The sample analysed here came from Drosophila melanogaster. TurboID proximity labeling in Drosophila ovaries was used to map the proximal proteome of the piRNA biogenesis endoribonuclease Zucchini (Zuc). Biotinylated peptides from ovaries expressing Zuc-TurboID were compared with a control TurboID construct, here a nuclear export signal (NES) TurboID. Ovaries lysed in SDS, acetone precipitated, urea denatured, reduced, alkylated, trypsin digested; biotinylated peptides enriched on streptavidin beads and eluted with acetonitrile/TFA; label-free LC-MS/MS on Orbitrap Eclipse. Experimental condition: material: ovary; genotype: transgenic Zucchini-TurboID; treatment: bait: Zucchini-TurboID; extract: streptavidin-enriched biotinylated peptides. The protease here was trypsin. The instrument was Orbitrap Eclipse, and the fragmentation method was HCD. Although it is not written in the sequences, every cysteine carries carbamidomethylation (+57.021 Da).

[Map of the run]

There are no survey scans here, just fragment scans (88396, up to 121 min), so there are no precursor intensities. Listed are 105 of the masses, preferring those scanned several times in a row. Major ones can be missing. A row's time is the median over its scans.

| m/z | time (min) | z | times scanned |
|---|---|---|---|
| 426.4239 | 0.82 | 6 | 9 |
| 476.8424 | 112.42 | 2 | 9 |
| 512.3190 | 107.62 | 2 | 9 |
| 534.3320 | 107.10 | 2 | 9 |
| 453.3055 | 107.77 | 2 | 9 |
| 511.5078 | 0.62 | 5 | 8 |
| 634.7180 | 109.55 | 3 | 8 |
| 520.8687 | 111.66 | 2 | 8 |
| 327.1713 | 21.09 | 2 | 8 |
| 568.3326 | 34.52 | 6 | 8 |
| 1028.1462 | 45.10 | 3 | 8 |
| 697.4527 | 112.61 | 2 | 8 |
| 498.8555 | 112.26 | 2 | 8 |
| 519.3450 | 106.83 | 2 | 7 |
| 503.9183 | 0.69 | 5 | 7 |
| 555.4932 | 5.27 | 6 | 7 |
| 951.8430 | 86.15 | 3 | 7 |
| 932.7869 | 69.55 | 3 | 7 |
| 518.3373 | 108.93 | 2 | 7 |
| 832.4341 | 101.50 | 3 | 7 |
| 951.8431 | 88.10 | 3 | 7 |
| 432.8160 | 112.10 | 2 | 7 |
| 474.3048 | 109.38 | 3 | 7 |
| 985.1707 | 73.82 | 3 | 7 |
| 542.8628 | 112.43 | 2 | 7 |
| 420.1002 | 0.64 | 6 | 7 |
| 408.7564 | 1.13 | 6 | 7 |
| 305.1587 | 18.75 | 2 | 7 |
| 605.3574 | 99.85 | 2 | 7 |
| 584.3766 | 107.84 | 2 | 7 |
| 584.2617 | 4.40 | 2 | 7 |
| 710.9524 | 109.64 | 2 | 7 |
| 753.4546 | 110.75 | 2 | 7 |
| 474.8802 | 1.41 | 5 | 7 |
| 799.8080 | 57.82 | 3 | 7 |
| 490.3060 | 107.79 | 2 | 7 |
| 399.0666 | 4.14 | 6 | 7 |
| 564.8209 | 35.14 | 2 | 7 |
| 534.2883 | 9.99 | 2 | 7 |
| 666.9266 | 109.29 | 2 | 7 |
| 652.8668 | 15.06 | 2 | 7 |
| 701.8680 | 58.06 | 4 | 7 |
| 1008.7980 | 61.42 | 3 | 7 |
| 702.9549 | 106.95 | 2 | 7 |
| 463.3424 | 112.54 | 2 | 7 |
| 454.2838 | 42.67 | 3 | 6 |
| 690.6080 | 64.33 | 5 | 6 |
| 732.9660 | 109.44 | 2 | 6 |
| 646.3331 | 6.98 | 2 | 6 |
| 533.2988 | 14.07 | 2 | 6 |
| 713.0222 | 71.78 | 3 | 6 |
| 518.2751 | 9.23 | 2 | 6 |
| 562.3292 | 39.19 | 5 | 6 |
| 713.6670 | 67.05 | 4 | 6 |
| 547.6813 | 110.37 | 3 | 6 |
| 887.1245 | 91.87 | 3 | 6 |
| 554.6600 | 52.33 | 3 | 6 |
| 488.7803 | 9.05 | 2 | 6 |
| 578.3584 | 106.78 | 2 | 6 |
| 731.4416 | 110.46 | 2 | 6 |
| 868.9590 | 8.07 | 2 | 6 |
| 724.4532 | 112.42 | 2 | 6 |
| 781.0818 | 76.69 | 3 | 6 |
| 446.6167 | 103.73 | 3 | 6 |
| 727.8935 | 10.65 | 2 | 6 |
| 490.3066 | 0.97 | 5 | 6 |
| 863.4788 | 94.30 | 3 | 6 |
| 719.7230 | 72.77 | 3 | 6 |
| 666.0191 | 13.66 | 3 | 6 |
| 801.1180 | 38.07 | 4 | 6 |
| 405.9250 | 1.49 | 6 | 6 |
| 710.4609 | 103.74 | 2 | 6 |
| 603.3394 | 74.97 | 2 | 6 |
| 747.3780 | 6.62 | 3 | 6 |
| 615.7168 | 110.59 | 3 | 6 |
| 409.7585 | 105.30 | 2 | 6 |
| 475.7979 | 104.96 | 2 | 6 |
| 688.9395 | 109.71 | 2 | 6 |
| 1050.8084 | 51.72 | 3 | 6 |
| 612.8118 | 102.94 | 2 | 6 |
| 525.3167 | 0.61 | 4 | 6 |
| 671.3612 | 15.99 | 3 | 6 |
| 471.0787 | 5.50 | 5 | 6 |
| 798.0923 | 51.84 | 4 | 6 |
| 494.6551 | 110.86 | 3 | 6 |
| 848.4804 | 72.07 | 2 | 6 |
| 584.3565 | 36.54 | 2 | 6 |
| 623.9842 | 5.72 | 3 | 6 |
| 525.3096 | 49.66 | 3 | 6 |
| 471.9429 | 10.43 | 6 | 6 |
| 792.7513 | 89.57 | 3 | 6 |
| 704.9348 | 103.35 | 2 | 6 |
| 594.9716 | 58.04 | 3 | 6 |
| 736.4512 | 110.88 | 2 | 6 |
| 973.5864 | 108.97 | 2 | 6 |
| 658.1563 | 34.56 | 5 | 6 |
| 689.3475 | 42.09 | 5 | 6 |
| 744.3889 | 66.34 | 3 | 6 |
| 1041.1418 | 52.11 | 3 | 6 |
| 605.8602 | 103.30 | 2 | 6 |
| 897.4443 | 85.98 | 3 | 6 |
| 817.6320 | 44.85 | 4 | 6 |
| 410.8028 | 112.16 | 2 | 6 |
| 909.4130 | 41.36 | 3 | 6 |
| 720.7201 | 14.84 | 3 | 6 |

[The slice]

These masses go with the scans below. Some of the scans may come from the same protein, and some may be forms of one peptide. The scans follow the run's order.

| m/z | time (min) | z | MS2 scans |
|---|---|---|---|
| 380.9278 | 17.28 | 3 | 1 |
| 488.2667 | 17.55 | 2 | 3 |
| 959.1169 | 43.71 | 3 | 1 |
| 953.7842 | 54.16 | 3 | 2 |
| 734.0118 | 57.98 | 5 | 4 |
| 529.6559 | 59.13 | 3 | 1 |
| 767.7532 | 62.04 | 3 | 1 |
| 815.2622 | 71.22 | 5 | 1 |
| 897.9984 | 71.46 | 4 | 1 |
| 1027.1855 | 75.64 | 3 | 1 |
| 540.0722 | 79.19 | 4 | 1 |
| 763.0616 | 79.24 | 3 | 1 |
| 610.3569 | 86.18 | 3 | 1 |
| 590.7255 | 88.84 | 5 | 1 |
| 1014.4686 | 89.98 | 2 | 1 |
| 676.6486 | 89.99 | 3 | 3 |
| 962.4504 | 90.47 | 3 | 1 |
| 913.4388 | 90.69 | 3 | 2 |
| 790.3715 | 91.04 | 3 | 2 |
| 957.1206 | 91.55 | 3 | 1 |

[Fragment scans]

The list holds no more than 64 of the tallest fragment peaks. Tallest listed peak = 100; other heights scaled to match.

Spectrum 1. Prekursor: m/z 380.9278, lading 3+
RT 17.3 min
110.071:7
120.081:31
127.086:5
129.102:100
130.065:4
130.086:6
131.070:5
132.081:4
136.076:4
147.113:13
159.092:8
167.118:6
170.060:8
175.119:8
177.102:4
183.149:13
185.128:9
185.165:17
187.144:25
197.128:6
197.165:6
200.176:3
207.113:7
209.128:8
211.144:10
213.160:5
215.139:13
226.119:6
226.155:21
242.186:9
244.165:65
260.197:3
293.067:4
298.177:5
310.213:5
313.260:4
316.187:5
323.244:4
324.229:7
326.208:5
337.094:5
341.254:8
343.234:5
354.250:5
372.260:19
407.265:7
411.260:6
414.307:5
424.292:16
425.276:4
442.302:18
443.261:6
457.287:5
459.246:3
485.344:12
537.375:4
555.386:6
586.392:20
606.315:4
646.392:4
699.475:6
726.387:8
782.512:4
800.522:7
Assignments: y1-H2O at 129.102, y1-NH3 at 130.086, y1 at 147.113, a2 at 200.176, b2-NH3 at 211.144, y2-H2O at 226.155, y2 at 244.165, internal TLT-H2O at 298.177, a3 at 313.260, internal TLT at 316.187, b3-H2O at 323.244, b3-NH3 at 324.229, b3 at 341.254, internal TLK at 343.234, y3-H2O at 354.250, y3 at 372.260, a4 at 414.307, b4-H2O at 424.292, b4-NH3 at 425.276, b4 at 442.302, y4 at 485.344, b5-H2O at 537.375, b5 at 555.386, y5 at 586.392, y6 at 699.475, y7-H2O at 782.512, y7 at 800.522
Best match: KVITLTLKPK
Confidence: 99%
From: Proteasome assembly chaperone 1 (PSMG1, Q9VNI4)

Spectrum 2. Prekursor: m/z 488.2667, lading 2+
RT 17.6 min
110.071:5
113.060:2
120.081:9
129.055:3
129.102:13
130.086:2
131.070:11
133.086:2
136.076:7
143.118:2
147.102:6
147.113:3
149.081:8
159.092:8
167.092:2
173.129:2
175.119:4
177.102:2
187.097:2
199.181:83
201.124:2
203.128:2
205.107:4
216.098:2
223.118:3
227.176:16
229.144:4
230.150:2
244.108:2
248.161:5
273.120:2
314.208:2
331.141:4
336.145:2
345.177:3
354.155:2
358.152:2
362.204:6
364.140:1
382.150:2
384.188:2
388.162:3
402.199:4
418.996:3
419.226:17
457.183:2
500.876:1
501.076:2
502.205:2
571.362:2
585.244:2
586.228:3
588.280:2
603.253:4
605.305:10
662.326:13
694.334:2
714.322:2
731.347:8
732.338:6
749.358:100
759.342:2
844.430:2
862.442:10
Assignments: none
Best match: not identified

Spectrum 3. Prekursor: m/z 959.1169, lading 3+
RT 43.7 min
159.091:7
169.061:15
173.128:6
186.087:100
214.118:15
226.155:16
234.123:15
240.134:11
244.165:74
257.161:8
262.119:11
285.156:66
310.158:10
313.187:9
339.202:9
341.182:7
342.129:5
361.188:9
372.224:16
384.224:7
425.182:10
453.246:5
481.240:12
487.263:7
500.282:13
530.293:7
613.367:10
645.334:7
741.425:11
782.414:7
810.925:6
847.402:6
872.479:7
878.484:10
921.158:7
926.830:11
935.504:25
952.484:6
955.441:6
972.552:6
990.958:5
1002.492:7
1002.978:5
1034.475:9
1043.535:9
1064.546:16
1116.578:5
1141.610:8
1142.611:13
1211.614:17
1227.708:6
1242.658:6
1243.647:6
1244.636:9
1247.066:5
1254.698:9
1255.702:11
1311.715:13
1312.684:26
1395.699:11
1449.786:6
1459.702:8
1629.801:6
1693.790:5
Assignments: b2-NH3 at 169.061, b2 at 186.087, internal NV at 214.118, y2-H2O at 226.155, internal NF-CO at 234.123, y2 at 244.165, a3 at 257.161, internal NF at 262.119, b3 at 285.156, internal NVV at 313.187, internal VNF at 361.188, y4 at 372.224, b4 at 384.224, internal NFY at 425.182, b5-NH3 at 481.240, y5 at 500.282, y6 at 613.367, b6 at 645.334, y7 at 741.425, y15++ at 847.402, y8 at 878.484, y9 at 935.504, y17++ at 955.441, y18++ at 990.958, y19++ at 1034.475, y10 at 1064.546, y11 at 1211.614, y13-CH4SO at 1395.699, y13 at 1459.702, y15-CH4SO at 1629.801, y15 at 1693.790
Best match: ANVVNFYSATDSFM(ox)TFEGHQIQGAPK
Confidence: 99%
From: NTF2-related export protein (Ntf-2, Q9VRD6)

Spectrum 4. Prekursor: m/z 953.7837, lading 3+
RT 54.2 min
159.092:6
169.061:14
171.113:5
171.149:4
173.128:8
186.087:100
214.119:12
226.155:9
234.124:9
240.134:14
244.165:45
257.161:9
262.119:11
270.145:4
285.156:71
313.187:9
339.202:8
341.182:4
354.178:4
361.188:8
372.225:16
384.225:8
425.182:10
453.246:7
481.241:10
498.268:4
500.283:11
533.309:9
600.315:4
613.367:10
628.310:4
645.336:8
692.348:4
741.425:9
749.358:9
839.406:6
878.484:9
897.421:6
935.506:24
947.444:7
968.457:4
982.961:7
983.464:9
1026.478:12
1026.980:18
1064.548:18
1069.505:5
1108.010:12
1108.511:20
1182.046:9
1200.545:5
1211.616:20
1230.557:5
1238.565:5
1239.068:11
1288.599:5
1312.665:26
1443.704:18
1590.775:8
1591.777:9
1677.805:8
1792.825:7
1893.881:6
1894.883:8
Against scan 3, the neutral mass is about 16.00 Da lighter. The peaks in common include scan 3's y4, y5, y6, y7, y8, y9, y10 and y11. Shifted by that mass, divided by the ion's charge: that scan's y13 to 1443.704, y15 to 1677.805, y15++ to 839.406, y17++ to 947.444, y18++ to 982.961.
Assignments: b2-NH3 at 169.061, b2 at 186.087, internal NV at 214.119, y2-H2O at 226.155, internal NF-CO at 234.124, y2 at 244.165, a3 at 257.161, internal NF at 262.119, b3 at 285.156, internal NVV at 313.187, internal QGAP at 354.178, internal VNF at 361.188, y4 at 372.225, b4 at 384.225, internal NFY at 425.182, b5-NH3 at 481.241, b5 at 498.268, y5 at 500.283, y6 at 613.367, b6-NH3 at 628.310, b6 at 645.336, y7 at 741.425, y15++ at 839.406, y8 at 878.484, y9 at 935.506, y17++ at 947.444, y18++ at 982.961, y18++ 13C at 983.464, y19++ at 1026.478, y19++ 13C at 1026.980, y10 at 1064.548, y20++ at 1108.010, y20++ 13C at 1108.511, y11 at 1211.616, y22++ at 1238.565, y22++ 13C at 1239.068, y12 at 1312.665, y13 at 1443.704, y14 at 1590.775, y14 13C at 1591.777, y15 at 1677.805, y16 at 1792.825, y17 at 1893.881, y17 13C at 1894.883
Best match: ANVVNFYSATDSFMTFEGHQIQGAPK
Confidence: 99%
From: NTF2-related export protein (Ntf-2, Q9VRD6)

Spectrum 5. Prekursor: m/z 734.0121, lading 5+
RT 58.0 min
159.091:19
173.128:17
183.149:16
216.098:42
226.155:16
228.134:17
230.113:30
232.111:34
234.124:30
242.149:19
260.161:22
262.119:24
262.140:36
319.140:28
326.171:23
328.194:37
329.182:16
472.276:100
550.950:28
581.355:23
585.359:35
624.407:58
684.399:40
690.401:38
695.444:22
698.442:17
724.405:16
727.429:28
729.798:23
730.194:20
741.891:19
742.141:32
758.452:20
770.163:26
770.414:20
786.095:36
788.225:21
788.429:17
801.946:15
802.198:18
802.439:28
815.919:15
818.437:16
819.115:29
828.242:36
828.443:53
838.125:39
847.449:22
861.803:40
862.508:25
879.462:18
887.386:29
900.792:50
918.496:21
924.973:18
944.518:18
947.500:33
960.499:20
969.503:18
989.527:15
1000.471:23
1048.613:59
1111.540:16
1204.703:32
Assignments: none
Best match: unknown

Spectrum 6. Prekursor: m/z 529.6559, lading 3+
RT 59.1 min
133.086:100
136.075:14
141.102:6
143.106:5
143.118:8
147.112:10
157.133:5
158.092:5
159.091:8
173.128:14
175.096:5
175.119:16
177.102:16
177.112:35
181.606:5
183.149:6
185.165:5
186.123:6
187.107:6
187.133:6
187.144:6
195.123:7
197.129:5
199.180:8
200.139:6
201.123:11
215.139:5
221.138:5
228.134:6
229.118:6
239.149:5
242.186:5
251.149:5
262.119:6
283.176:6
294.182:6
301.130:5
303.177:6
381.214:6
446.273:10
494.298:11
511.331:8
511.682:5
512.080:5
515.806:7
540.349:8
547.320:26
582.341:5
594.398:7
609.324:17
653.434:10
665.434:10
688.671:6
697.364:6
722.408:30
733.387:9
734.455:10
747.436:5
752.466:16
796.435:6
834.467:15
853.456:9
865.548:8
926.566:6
Assignments: y1 at 147.112, internal VGA at 228.134, y2 at 294.182, y3 at 381.214, y4 at 494.298, b6 at 594.398, y5 at 609.324, b7 at 665.434, y6 at 722.408, b8-H2O at 734.455, b8 at 752.466, b9 at 865.548
Best match: KPLVVGASILDLSFK
Confidence: 99%
From: Carbohydrate kinase PfkB domain-containing protein (Dmel\CG2794, Q9VPR3)

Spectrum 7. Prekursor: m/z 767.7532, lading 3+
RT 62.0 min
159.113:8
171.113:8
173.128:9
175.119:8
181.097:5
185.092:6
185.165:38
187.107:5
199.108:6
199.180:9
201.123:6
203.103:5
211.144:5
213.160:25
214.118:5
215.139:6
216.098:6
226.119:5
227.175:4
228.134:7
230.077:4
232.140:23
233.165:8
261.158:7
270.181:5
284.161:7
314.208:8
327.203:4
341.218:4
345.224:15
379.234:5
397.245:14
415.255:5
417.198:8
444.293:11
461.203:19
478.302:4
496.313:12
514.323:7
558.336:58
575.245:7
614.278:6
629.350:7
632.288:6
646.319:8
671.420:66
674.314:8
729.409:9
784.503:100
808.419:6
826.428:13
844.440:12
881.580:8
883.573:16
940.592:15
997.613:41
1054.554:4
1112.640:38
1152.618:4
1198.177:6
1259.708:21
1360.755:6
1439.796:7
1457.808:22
Assignments: internal LG at 171.113, internal TV-CO at 173.128, y1 at 175.119, internal PT-H2O at 181.097, internal TT-H2O at 185.092, a2 at 185.165, internal PT at 199.108, internal LI-CO at 199.180, internal TV at 201.123, internal TT at 203.103, b2 at 213.160, internal NV at 214.118, internal IT at 215.139, internal SQ at 216.098, internal QP at 226.119, internal LI at 227.175, internal IN at 228.134, internal DGG at 230.077, y2 at 232.140, internal GVL at 270.181, b3 at 314.208, internal INV at 327.203, internal LIN at 341.218, y3 at 345.224, b4-H2O at 397.245, b4 at 415.255, internal TTVD at 417.198, y4 at 444.293, internal PTFD at 461.203, b5-H2O at 496.313, b5 at 514.323, y5 at 558.336, internal PTFDGG at 575.245, b6 at 629.350, y6 at 671.420, y14++ at 729.409, y7 at 784.503, b8-H2O at 826.428, b8 at 844.440, y8 at 883.573, y9 at 940.592, y10 at 997.613, y11 at 1112.640, y12 at 1259.708, y13 at 1360.755, y14-H2O at 1439.796, y14 at 1457.808
Best match: VITTVDSQPTFDGGVLINVLGR
Confidence: 99%
From: NTF2-related export protein (Ntf-2, Q9VRD6)

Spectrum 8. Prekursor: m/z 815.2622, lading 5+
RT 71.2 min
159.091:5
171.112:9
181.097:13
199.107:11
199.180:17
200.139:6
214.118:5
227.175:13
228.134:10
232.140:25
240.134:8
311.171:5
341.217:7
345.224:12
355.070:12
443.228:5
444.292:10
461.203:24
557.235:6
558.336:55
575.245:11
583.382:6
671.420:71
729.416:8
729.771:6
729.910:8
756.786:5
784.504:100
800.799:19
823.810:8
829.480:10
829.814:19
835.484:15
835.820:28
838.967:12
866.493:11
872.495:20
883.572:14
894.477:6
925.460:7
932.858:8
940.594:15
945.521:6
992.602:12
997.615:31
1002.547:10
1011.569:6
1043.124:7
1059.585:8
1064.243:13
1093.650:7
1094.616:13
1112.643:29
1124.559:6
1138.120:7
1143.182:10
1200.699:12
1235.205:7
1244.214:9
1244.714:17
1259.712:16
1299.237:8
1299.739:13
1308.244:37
Compared with scan 7, the neutral mass is about 1771.04 Da heavier. The peaks in common include that scan's y6, y7, y8, y9, y10, y11, y12 and y14++.
Assignments: internal LG at 171.112, internal PT-H2O at 181.097, internal PT at 199.107, a2 at 199.180, internal VQ-CO at 200.139, internal NV at 214.118, b2 at 227.175, internal VQ at 228.134, y2 at 232.140, internal LIN at 341.217, y3 at 345.224, y4 at 444.292, internal PTFD at 461.203, y5 at 558.336, internal PTFDGG at 575.245, b5 at 583.382, y6 at 671.420, y14++ at 729.416, y7 at 784.504, b21+++ at 800.799, b22+++ at 829.814, b23+++ at 872.495, y8 at 883.572, y17++ at 894.477, y9 at 940.594, b17++ at 992.602, y10 at 997.615, b18++ at 1043.124, b19++ at 1093.650, y11 at 1112.643, b20++ at 1143.182, b21++ at 1200.699, b22-H2O++ at 1235.205, b22++ at 1244.214, b22++ 13C at 1244.714, y12 at 1259.712, b23-H2O++ at 1299.237, b23-NH3++ at 1299.739, b23++ at 1308.244
Best match: ILEKVQSLSFQKITRVITTVDSQPTFDGGVLINVLGR
Confidence: 99%
From: NTF2-related export protein (Ntf-2, Q9VRD6)

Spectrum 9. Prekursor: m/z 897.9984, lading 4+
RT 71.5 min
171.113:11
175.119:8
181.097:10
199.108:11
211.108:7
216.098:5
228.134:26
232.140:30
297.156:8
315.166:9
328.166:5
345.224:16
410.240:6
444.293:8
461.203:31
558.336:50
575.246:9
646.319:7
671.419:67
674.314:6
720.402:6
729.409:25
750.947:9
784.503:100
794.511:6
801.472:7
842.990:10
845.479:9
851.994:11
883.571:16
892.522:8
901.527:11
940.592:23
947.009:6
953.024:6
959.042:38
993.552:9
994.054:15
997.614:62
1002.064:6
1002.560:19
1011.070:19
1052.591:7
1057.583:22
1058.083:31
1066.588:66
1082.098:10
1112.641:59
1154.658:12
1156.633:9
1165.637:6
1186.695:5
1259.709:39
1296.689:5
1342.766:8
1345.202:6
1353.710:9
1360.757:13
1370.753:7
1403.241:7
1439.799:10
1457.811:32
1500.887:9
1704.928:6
Against scan 8, this peptide measures about 483.31 Da lighter. The peaks in common include that scan's y6, y7, y8, y9, y10, y11, y12 and y14++. Moved by the same mass, divided by the ion's charge: that scan's b17++ to 750.947 (b13++ here), b18++ to 801.472 (b14++ here), b19++ to 851.994 (b15++ here), b20++ to 901.527 (b16++ here), b21++ to 959.042 (b17++ here).
Assignments: internal LG at 171.113, y1 at 175.119, internal PT-H2O at 181.097, internal PT at 199.108, b2-NH3 at 211.108, internal QS at 216.098, b2 at 228.134, y2 at 232.140, b3-H2O at 297.156, b3 at 315.166, y3 at 345.224, b4-H2O at 410.240, y4 at 444.293, internal PTFD at 461.203, y5 at 558.336, internal PTFDGG at 575.246, y6 at 671.419, y14-H2O++ at 720.402, y14++ at 729.409, b13++ at 750.947, y7 at 784.503, b14++ at 801.472, b15-H2O++ at 842.990, b15++ at 851.994, y8 at 883.571, b16-H2O++ at 892.522, b16++ at 901.527, y9 at 940.592, b17++ at 959.042, b18-H2O++ at 993.552, b18-NH3++ at 994.054, y10 at 997.614, b18++ at 1002.560, b19-H2O++ at 1057.583, b19-NH3++ at 1058.083, b19++ at 1066.588, y11 at 1112.641, b21-H2O++ at 1156.633, b21++ at 1165.637, y12 at 1259.709, b23++ at 1296.689, b25-NH3++ at 1345.202, b25++ at 1353.710, y13 at 1360.757, b26++ at 1403.241, y14-H2O at 1439.799, y14 at 1457.811, b13 at 1500.887
Best match: VQSLSFQKITRVITTVDSQPTFDGGVLINVLGR
Confidence: 99%
From: NTF2-related export protein (Ntf-2, Q9VRD6)

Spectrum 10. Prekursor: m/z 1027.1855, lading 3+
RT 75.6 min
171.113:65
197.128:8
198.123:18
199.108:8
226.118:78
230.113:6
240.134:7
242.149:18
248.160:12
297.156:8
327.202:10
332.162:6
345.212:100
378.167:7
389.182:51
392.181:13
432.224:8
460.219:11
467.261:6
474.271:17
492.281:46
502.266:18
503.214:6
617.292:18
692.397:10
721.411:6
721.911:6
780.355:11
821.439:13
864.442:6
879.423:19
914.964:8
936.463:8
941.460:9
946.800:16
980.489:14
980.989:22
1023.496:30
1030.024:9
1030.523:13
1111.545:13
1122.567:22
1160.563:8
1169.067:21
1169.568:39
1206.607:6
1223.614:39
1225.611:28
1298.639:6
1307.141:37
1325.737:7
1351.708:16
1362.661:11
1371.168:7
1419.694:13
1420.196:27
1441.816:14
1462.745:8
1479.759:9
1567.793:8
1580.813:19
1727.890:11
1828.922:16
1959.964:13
Assignments: b2 at 171.113, internal PQ-CO at 198.123, internal PT at 199.108, internal PQ at 226.118, internal TQ at 230.113, internal AAP at 240.134, b3 at 242.149, y2 at 248.160, internal APQ at 297.156, y3-H2O at 327.202, internal VMT at 332.162, y3 at 345.212, internal DYV at 378.167, internal PQY at 389.182, internal YID at 392.181, y8-NH3++ at 460.219, b5 at 467.261, y4-H2O at 474.271, y4 at 492.281, internal PQYI at 502.266, internal PQYID at 617.292, y6 at 692.397, internal PQYIDY at 780.355, y7 at 821.439, y15++ at 864.442, y16++ at 914.964, y8 at 936.463, y24+++ at 946.800, y17++ at 980.489, y17++ 13C at 980.989, y9 at 1023.496, y18++ at 1030.024, y18++ 13C at 1030.523, y19++ at 1111.545, y10 at 1122.567, y20-NH3++ at 1160.563, y20++ at 1169.067, y20++ 13C at 1169.568, y11 at 1223.614, y21++ at 1225.611, y22-NH3++ at 1298.639, y22++ at 1307.141, y12 at 1351.708, y23-NH3++ at 1362.661, y23++ at 1371.168, y24++ at 1419.694, y24++ 13C at 1420.196, y13-NH3 at 1462.745, y13 at 1479.759, y14 at 1580.813, y15 at 1727.890, y16 at 1828.922, y17 at 1959.964
Best match: VAAPQYIDYVMTFTQKTVSDESIFPTK
Confidence: 99%
From: MOB kinase activator-like 2 (Mob2, Q8IQG1)

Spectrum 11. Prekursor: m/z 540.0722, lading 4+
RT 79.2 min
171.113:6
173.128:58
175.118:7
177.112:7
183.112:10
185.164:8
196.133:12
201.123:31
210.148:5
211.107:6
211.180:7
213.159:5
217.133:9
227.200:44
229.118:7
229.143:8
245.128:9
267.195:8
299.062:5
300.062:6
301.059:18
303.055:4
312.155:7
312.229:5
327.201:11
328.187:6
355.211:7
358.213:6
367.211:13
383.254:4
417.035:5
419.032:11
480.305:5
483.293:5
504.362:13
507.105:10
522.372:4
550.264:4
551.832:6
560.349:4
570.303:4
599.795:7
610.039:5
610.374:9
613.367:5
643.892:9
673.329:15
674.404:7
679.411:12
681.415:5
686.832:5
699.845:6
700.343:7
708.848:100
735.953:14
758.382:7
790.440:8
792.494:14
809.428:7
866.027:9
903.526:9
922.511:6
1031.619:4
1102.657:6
Assignments: a2 at 201.123, b2-H2O at 211.107, b2 at 229.118, b3-H2O at 312.155, internal AAIA at 327.201, internal PFL at 358.213, y10++ at 551.832, y5 at 560.349, y17+++ at 610.039, y17+++ 13C at 610.374, internal PFLLAA at 613.367, y12++ at 643.892, y13++ at 679.411, y14++ at 735.953, y7 at 790.440, y15++ at 792.494, y16++ at 866.027, y8 at 903.526, y9 at 1031.619, y10 at 1102.657
Best match: EVTPFLLAAIAKITEGRSLK
Confidence: 99%
From: Carbohydrate kinase PfkB domain-containing protein (Dmel\CG2794, Q9VPR3)

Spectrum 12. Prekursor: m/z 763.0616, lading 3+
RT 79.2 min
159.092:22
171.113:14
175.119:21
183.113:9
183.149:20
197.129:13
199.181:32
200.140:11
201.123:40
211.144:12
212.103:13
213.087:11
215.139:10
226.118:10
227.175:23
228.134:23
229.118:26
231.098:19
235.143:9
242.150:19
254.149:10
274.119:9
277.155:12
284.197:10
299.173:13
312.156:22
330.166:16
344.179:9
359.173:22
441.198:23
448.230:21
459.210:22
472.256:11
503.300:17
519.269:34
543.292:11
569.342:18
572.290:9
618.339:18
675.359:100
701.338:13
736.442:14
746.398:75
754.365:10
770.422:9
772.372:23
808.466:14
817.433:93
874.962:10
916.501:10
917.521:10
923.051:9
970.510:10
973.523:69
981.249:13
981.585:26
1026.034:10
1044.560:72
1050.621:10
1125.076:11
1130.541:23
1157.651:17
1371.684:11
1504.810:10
Assignments: immonium W at 159.092, internal VA at 171.113, y1 at 175.119, internal IT-H2O at 197.129, a2 at 201.123, internal PN at 212.103, internal TE-H2O at 213.087, internal IT at 215.139, internal AGV at 228.134, b2 at 229.118, internal TE at 231.098, internal IAG at 242.150, internal SW at 274.119, internal AGVA at 299.173, b3-H2O at 312.156, b3 at 330.166, internal ITE at 344.179, internal PNF at 359.173, b4-H2O at 441.198, y3 at 448.230, b4 at 459.210, internal PNFI at 472.256, y4 at 519.269, internal PNFIA at 543.292, b5 at 572.290, y5 at 618.339, y6 at 675.359, b6 at 701.338, y7 at 746.398, b7-H2O at 754.365, b7 at 772.372, y8 at 817.433, y9 at 916.501, y19-H2O++ at 970.510, y10 at 973.523, y11 at 1044.560, b10 at 1130.541, y12 at 1157.651, b13 at 1371.684
Best match: DITELEAPNFIAGVAAGVASWR
Confidence: 99%
From: Proteasome assembly chaperone 1 (PSMG1, Q9VNI4)

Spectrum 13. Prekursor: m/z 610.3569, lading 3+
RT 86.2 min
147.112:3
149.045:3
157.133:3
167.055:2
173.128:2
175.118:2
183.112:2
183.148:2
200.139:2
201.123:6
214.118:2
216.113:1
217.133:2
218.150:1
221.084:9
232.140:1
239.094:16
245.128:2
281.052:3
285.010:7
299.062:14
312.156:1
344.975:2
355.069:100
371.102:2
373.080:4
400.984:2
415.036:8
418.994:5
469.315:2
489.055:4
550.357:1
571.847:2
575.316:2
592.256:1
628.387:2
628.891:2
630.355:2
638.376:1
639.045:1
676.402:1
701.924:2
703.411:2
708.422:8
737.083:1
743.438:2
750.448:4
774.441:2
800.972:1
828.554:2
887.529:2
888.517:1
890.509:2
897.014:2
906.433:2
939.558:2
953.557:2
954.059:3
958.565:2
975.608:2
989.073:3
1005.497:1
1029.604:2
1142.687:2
Against scan 11, the neutral mass is about 328.21 Da lighter. Shifted by that mass, divided by the ion's charge: scan 11's y5 to 232.140 (y2 here), y8 to 575.316 (y5 here), y9 to 703.411 (y6 here), y10 to 774.441 (y7 here), y14++ to 571.847 (y11++ here).
Assignments: y1 at 175.118, a2 at 201.123, y2 at 232.140, b3-H2O at 312.156, y11++ at 571.847, y5 at 575.316, y12++ at 628.387, y12++ 13C at 628.891, y13++ at 701.924, y6 at 703.411, y14++ at 750.448, y7 at 774.441, y15++ at 800.972, y8 at 887.529, y9 at 958.565, y10 at 1029.604, y11 at 1142.687
Best match: EVTPFLLAAIAKITEGR
Confidence: 90%
From: Carbohydrate kinase PfkB domain-containing protein (Dmel\CG2794, Q9VPR3)

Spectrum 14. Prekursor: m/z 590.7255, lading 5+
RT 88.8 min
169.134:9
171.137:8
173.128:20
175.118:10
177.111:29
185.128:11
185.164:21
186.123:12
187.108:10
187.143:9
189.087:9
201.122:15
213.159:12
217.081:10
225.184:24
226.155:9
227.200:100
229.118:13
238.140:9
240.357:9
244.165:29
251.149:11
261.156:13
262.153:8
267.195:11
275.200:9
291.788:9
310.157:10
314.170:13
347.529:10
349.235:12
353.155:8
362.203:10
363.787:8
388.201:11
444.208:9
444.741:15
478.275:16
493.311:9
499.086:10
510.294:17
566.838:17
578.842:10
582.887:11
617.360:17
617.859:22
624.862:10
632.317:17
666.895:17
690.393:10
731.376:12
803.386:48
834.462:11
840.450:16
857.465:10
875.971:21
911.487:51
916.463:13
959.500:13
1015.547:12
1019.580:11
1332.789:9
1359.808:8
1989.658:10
Assignments: b2 at 189.087, y2-H2O at 226.155, y2 at 244.165, y9++ at 510.294, y10++ at 566.838, y11++ at 617.360, y11++ 13C at 617.859, y12++ at 666.895, b8 at 803.386, y7 at 834.462, y15++ at 840.450, y16++ at 875.971, y17++ at 911.487, b9 at 916.463, b10 at 1015.547, y9 at 1019.580, y12 at 1332.789
Best match: STGDSKNLIVIAADTMVTLGKEIYGKPK
Confidence: 90%
From: Uncharacterized protein, isoform A (gh06087, Q86BM0)

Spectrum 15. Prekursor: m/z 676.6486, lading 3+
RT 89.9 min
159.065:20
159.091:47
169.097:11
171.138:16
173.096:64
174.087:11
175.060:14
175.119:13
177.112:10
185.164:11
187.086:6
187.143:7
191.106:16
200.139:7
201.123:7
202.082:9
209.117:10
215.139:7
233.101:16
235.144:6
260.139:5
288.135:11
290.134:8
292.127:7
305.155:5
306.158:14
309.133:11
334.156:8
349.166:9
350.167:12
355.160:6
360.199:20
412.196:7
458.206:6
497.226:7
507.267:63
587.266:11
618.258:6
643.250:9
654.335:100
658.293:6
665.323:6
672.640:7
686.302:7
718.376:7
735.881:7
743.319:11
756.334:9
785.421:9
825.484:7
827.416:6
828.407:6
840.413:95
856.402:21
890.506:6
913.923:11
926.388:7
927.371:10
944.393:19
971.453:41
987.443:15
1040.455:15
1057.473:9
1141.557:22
Assignments: immonium W at 159.091, a2 at 174.087, y1 at 175.119, b2 at 202.082, internal WF-CO at 306.158, internal WF at 334.156, y3 at 360.199, y6-NH3++ at 412.196, internal PSCL at 458.206, y4 at 507.267, b6 at 643.250, y5 at 654.335, internal PPSCLM at 686.302, b7 at 756.334, y6 at 840.413, y14-H2O++ at 856.402, y15++ at 913.923, b9-H2O at 926.388, b9-NH3 at 927.371, b9 at 944.393, y7 at 971.453, b10-NH3 at 1040.455, b10 at 1057.473, y9 at 1141.557
Best match: NSPPSCLMGLMWFFANR
Confidence: 99%
From: Uridine diphosphate glucose pyrophosphatase NUDT14 (CG42813-RA, F2FB73)

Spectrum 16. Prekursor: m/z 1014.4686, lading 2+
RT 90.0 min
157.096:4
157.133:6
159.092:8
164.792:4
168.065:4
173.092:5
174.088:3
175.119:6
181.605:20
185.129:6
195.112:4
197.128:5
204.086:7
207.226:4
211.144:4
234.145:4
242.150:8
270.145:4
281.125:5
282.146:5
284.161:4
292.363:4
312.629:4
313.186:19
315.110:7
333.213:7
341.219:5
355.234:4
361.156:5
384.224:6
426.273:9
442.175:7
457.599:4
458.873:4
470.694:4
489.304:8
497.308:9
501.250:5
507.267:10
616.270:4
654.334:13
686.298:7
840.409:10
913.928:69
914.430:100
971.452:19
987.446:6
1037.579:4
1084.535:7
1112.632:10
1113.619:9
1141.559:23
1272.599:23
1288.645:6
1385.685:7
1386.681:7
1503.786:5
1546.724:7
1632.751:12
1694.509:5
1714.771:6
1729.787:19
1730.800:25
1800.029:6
Same neutral mass as scan 15, at another charge and at about the same time. Recurring here: scan 15's y1, y4, y5, y6, y7, y9 and y15++.
Assignments: immonium W at 159.092, a2 at 174.088, y1 at 175.119, b3-H2O at 281.125, internal SPP at 282.146, internal SCL at 361.156, internal PPSC at 442.175, y4 at 507.267, y5 at 654.334, internal PPSCLM at 686.298, y6 at 840.409, y15++ at 913.928, y15++ 13C at 914.430, y7 at 971.452, y8 at 1084.535, y9 at 1141.559, y10 at 1272.599, y11 at 1385.685, y11 13C at 1386.681, y13 at 1632.751, y14 at 1729.787, y14 13C at 1730.800
Best match: NSPPSCLMGLMWFFANR
Confidence: 99%
From: Uridine diphosphate glucose pyrophosphatase NUDT14 (CG42813-RA, F2FB73)

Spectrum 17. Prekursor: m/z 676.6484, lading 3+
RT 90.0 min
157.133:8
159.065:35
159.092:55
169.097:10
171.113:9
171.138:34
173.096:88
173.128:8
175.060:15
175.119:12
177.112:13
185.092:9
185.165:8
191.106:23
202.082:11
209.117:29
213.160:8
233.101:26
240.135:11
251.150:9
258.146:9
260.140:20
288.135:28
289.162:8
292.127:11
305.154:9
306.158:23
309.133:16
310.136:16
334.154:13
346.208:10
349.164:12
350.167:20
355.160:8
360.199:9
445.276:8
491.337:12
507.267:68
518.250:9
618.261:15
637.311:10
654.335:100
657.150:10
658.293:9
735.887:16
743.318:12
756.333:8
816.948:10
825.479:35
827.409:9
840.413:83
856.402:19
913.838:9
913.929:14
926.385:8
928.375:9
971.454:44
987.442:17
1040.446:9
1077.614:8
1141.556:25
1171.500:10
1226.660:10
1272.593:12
Same precursor as scan 15 and at about the same time. Shared peaks include scan 15's y1, y3, y4, y5, y6, y7, y9 and y15++.
Assignments: immonium W at 159.092, internal GL at 171.113, y1 at 175.119, internal SP at 185.092, b2 at 202.082, y2 at 289.162, internal WF-CO at 306.158, internal WF at 334.154, y3 at 360.199, y4 at 507.267, y5-NH3 at 637.311, y5 at 654.335, b7 at 756.333, y6 at 840.413, y14-H2O++ at 856.402, y15++ at 913.929, b9-H2O at 926.385, y7 at 971.454, b10-NH3 at 1040.446, y9 at 1141.556, b11-NH3 at 1171.500, y10 at 1272.593
Best match: NSPPSCLMGLMWFFANR
Confidence: 99%
From: Uridine diphosphate glucose pyrophosphatase NUDT14 (CG42813-RA, F2FB73)

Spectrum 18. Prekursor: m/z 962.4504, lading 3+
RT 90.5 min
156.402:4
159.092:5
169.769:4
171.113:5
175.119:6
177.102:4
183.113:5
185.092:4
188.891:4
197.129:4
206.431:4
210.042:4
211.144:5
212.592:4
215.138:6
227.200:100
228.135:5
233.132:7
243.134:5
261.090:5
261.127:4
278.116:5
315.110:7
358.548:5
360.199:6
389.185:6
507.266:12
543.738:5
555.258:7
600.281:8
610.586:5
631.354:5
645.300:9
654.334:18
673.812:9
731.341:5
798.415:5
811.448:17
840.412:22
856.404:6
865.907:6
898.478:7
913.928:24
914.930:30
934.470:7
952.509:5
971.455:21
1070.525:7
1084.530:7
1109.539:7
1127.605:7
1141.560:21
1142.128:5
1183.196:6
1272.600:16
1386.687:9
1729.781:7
Against scan 15, this peptide measures about 857.41 Da heavier. The peaks in common include scan 15's y1, y3, y4, y5, y6, y7, y9 and y15++.
Assignments: immonium W at 159.092, y1 at 175.119, b2-CH4SO at 197.129, internal GAV at 228.135, a2 at 233.132, b2 at 261.127, y3 at 360.199, b3 at 389.185, y4 at 507.266, internal PPSCL at 555.258, b6 at 645.300, y5 at 654.334, y6 at 840.412, y14-H2O++ at 856.404, y15++ at 913.928, y7 at 971.455, y8 at 1084.530, y9 at 1141.560, y10 at 1272.600, y14 at 1729.781
Best match: M(ox)IQQGAVNNSPPSCLMGLMWFFANR
Confidence: 99%
From: Uridine diphosphate glucose pyrophosphatase NUDT14 (CG42813-RA, F2FB73)

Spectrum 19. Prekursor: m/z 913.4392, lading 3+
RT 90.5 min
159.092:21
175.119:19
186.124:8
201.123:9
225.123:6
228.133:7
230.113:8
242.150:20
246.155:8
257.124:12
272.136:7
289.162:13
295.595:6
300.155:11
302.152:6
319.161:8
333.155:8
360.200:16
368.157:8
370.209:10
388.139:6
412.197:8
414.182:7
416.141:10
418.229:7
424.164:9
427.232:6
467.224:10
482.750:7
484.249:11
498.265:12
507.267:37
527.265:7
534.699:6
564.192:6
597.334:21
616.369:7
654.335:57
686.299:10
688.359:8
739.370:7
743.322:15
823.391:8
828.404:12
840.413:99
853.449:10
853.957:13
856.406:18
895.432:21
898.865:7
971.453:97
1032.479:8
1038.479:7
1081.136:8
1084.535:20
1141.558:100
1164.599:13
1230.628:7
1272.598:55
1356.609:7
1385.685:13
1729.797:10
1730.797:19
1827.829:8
Against scan 15, this peptide measures about 710.37 Da heavier. Shared peaks include scan 15's y1, y3, y4, y5, y6, y7 and y9.
Assignments: immonium W at 159.092, y1 at 175.119, b2-NH3 at 225.123, internal GAV at 228.133, b2 at 242.150, internal QQ at 257.124, y2-NH3 at 272.136, y2 at 289.162, internal LMG at 302.152, y5-NH3++ at 319.161, internal FAN at 333.155, y3 at 360.200, b3 at 370.209, y6-NH3++ at 412.197, b4 at 427.232, b5 at 498.265, y4 at 507.267, b6 at 597.334, y5 at 654.335, internal PPSCLM at 686.299, y6-NH3 at 823.391, y6 at 840.413, b9-NH3 at 895.432, y7 at 971.453, y8 at 1084.535, y9 at 1141.558, y10 at 1272.598, y11 at 1385.685, y14 at 1729.797, y14 13C at 1730.797
Best match: IQQGAVNNSPPSCLMGLMWFFANR
Confidence: 99%
From: Uridine diphosphate glucose pyrophosphatase NUDT14 (CG42813-RA, F2FB73)

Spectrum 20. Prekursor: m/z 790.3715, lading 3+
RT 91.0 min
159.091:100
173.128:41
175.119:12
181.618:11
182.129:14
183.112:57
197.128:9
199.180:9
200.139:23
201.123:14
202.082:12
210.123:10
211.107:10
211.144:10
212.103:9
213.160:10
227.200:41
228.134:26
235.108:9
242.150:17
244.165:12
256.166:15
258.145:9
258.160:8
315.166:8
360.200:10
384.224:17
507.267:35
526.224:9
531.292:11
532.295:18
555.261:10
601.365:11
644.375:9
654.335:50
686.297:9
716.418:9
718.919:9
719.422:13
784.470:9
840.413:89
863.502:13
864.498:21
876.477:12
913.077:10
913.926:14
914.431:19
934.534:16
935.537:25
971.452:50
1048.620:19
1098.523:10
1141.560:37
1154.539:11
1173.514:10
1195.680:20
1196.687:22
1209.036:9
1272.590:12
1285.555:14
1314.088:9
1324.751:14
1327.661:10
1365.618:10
Relative to scan 15, the neutral mass is about 341.17 Da heavier. Shared peaks include that scan's y1, y3, y4, y5, y6, y7, y9 and y15++. Shifted by that mass: scan 15's b9 to 1285.555 (b13 here).
Assignments: immonium W at 159.091, y1 at 175.119, a3 at 200.139, internal NS at 202.082, b3-H2O at 210.123, b3 at 228.134, y3 at 360.200, y4 at 507.267, b6-NH3 at 526.224, internal PPSCL at 555.261, y5 at 654.335, internal PPSCLM at 686.297, y6 at 840.413, y15++ at 913.926, y15++ 13C at 914.431, y7 at 971.452, y9 at 1141.560, y10 at 1272.590, b13 at 1285.555
Best match: GAVNNSPPSCLMGLMWFFANR
Confidence: 99%
From: Uridine diphosphate glucose pyrophosphatase NUDT14 (CG42813-RA, F2FB73)

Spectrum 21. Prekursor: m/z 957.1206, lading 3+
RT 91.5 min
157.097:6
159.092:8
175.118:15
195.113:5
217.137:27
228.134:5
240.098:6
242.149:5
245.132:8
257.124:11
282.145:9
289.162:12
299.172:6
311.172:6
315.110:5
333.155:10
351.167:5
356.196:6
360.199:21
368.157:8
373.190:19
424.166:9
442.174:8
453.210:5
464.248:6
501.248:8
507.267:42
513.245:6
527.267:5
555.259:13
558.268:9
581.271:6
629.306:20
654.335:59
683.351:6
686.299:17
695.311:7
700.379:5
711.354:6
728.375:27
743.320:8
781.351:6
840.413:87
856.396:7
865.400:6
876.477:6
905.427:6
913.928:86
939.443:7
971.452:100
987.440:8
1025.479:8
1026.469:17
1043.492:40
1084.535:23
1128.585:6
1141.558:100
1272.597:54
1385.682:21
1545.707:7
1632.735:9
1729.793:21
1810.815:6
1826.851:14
Against scan 18, the neutral mass is about 15.99 Da lighter. The peaks in common include that scan's y5, y6, y7, y8, y9, y10, y14 and y15++. Moved by the same mass: scan 18's b2 to 245.132, b3 to 373.190, b6 to 629.306.
Assignments: immonium W at 159.092, y1 at 175.118, internal PP at 195.113, a2 at 217.137, internal GAV at 228.134, internal IQ at 242.149, b2 at 245.132, internal QQ at 257.124, internal SPP at 282.145, y2 at 289.162, internal FAN at 333.155, y3 at 360.199, b3 at 373.190, internal PPSC at 442.174, b4 at 501.248, y4 at 507.267, internal PPSCL at 555.259, b5 at 558.268, b6 at 629.306, y5 at 654.335, internal PPSCLM at 686.299, a7 at 700.379, b7-NH3 at 711.354, b7 at 728.375, y6 at 840.413, y14-H2O++ at 856.396, y14++ at 865.400, y15++ at 913.928, y7 at 971.452, b10-H2O at 1025.479, b10-NH3 at 1026.469, b10 at 1043.492, y8 at 1084.535, y9 at 1141.558, y10 at 1272.597, y11 at 1385.682, y12 at 1545.707, y13 at 1632.735, y14 at 1729.793, y15 at 1826.851
Best match: MIQQGAVNNSPPSCLMGLMWFFANR
Confidence: 99%
From: Uridine diphosphate glucose pyrophosphatase NUDT14 (CG42813-RA, F2FB73)

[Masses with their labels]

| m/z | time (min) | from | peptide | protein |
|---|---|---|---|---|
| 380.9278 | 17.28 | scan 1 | KVITLTLKPK | PSMG1 |
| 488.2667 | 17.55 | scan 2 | unassigned | - |
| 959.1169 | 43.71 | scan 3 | ANVVNFYSATDSFM(ox)TFEGHQIQGAPK | Ntf-2 |
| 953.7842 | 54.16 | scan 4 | ANVVNFYSATDSFMTFEGHQIQGAPK | Ntf-2 |
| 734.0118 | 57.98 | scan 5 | unassigned | - |
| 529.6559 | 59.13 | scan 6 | KPLVVGASILDLSFK | Carbohydrate kinase PfkB domain-containing protein (Q9VPR3) |
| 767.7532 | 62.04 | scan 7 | VITTVDSQPTFDGGVLINVLGR | Ntf-2 |
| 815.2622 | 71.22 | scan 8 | ILEKVQSLSFQKITRVITTVDSQPTFDGGVLINVLGR | Ntf-2 |
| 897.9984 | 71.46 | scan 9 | VQSLSFQKITRVITTVDSQPTFDGGVLINVLGR | Ntf-2 |
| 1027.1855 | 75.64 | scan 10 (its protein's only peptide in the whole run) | VAAPQYIDYVMTFTQKTVSDESIFPTK | Mob2 (rests on one peptide) |
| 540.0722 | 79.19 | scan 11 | EVTPFLLAAIAKITEGRSLK | Carbohydrate kinase PfkB domain-containing protein (Q9VPR3) |
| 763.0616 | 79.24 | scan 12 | DITELEAPNFIAGVAAGVASWR | PSMG1 |
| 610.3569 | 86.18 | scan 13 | EVTPFLLAAIAKITEGR | Carbohydrate kinase PfkB domain-containing protein (Q9VPR3) |
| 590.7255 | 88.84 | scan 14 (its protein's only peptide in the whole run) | STGDSKNLIVIAADTMVTLGKEIYGKPK | Uncharacterized protein, isoform A (Q86BM0) (rests on one peptide) |
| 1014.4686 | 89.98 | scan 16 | NSPPSCLMGLMWFFANR | Uridine diphosphate glucose pyrophosphatase NUDT14 (F2FB73) |
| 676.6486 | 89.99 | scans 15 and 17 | NSPPSCLMGLMWFFANR | Uridine diphosphate glucose pyrophosphatase NUDT14 (F2FB73) |
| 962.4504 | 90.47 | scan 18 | M(ox)IQQGAVNNSPPSCLMGLMWFFANR | Uridine diphosphate glucose pyrophosphatase NUDT14 (F2FB73) |
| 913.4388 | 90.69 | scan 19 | IQQGAVNNSPPSCLMGLMWFFANR | Uridine diphosphate glucose pyrophosphatase NUDT14 (F2FB73) |
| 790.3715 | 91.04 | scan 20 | GAVNNSPPSCLMGLMWFFANR | Uridine diphosphate glucose pyrophosphatase NUDT14 (F2FB73) |
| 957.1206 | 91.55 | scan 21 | MIQQGAVNNSPPSCLMGLMWFFANR | Uridine diphosphate glucose pyrophosphatase NUDT14 (F2FB73) |

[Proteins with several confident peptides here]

- Scans 1 and 12: 2 peptides of Proteasome assembly chaperone 1 (PSMG1, Q9VNI4). These scans cover residues 124-133 and 160-181 of its 235 residues.
- Scans 3, 4, 7, 8 and 9: 4 peptides of NTF2-related export protein (Ntf-2, Q9VRD6). These scans cover residues 29-91 of its 130 residues.
- Scans 6, 11 and 13: 3 peptides of Carbohydrate kinase PfkB domain-containing protein (Dmel\CG2794, Q9VPR3). These scans cover residues 288-307 and 345-359 of its 700 residues.
- Scans 15, 16, 17, 18, 19, 20 and 21: 4 peptides of Uridine diphosphate glucose pyrophosphatase NUDT14 (CG42813-RA, F2FB73). These scans cover residues 202-226 of its 232 residues.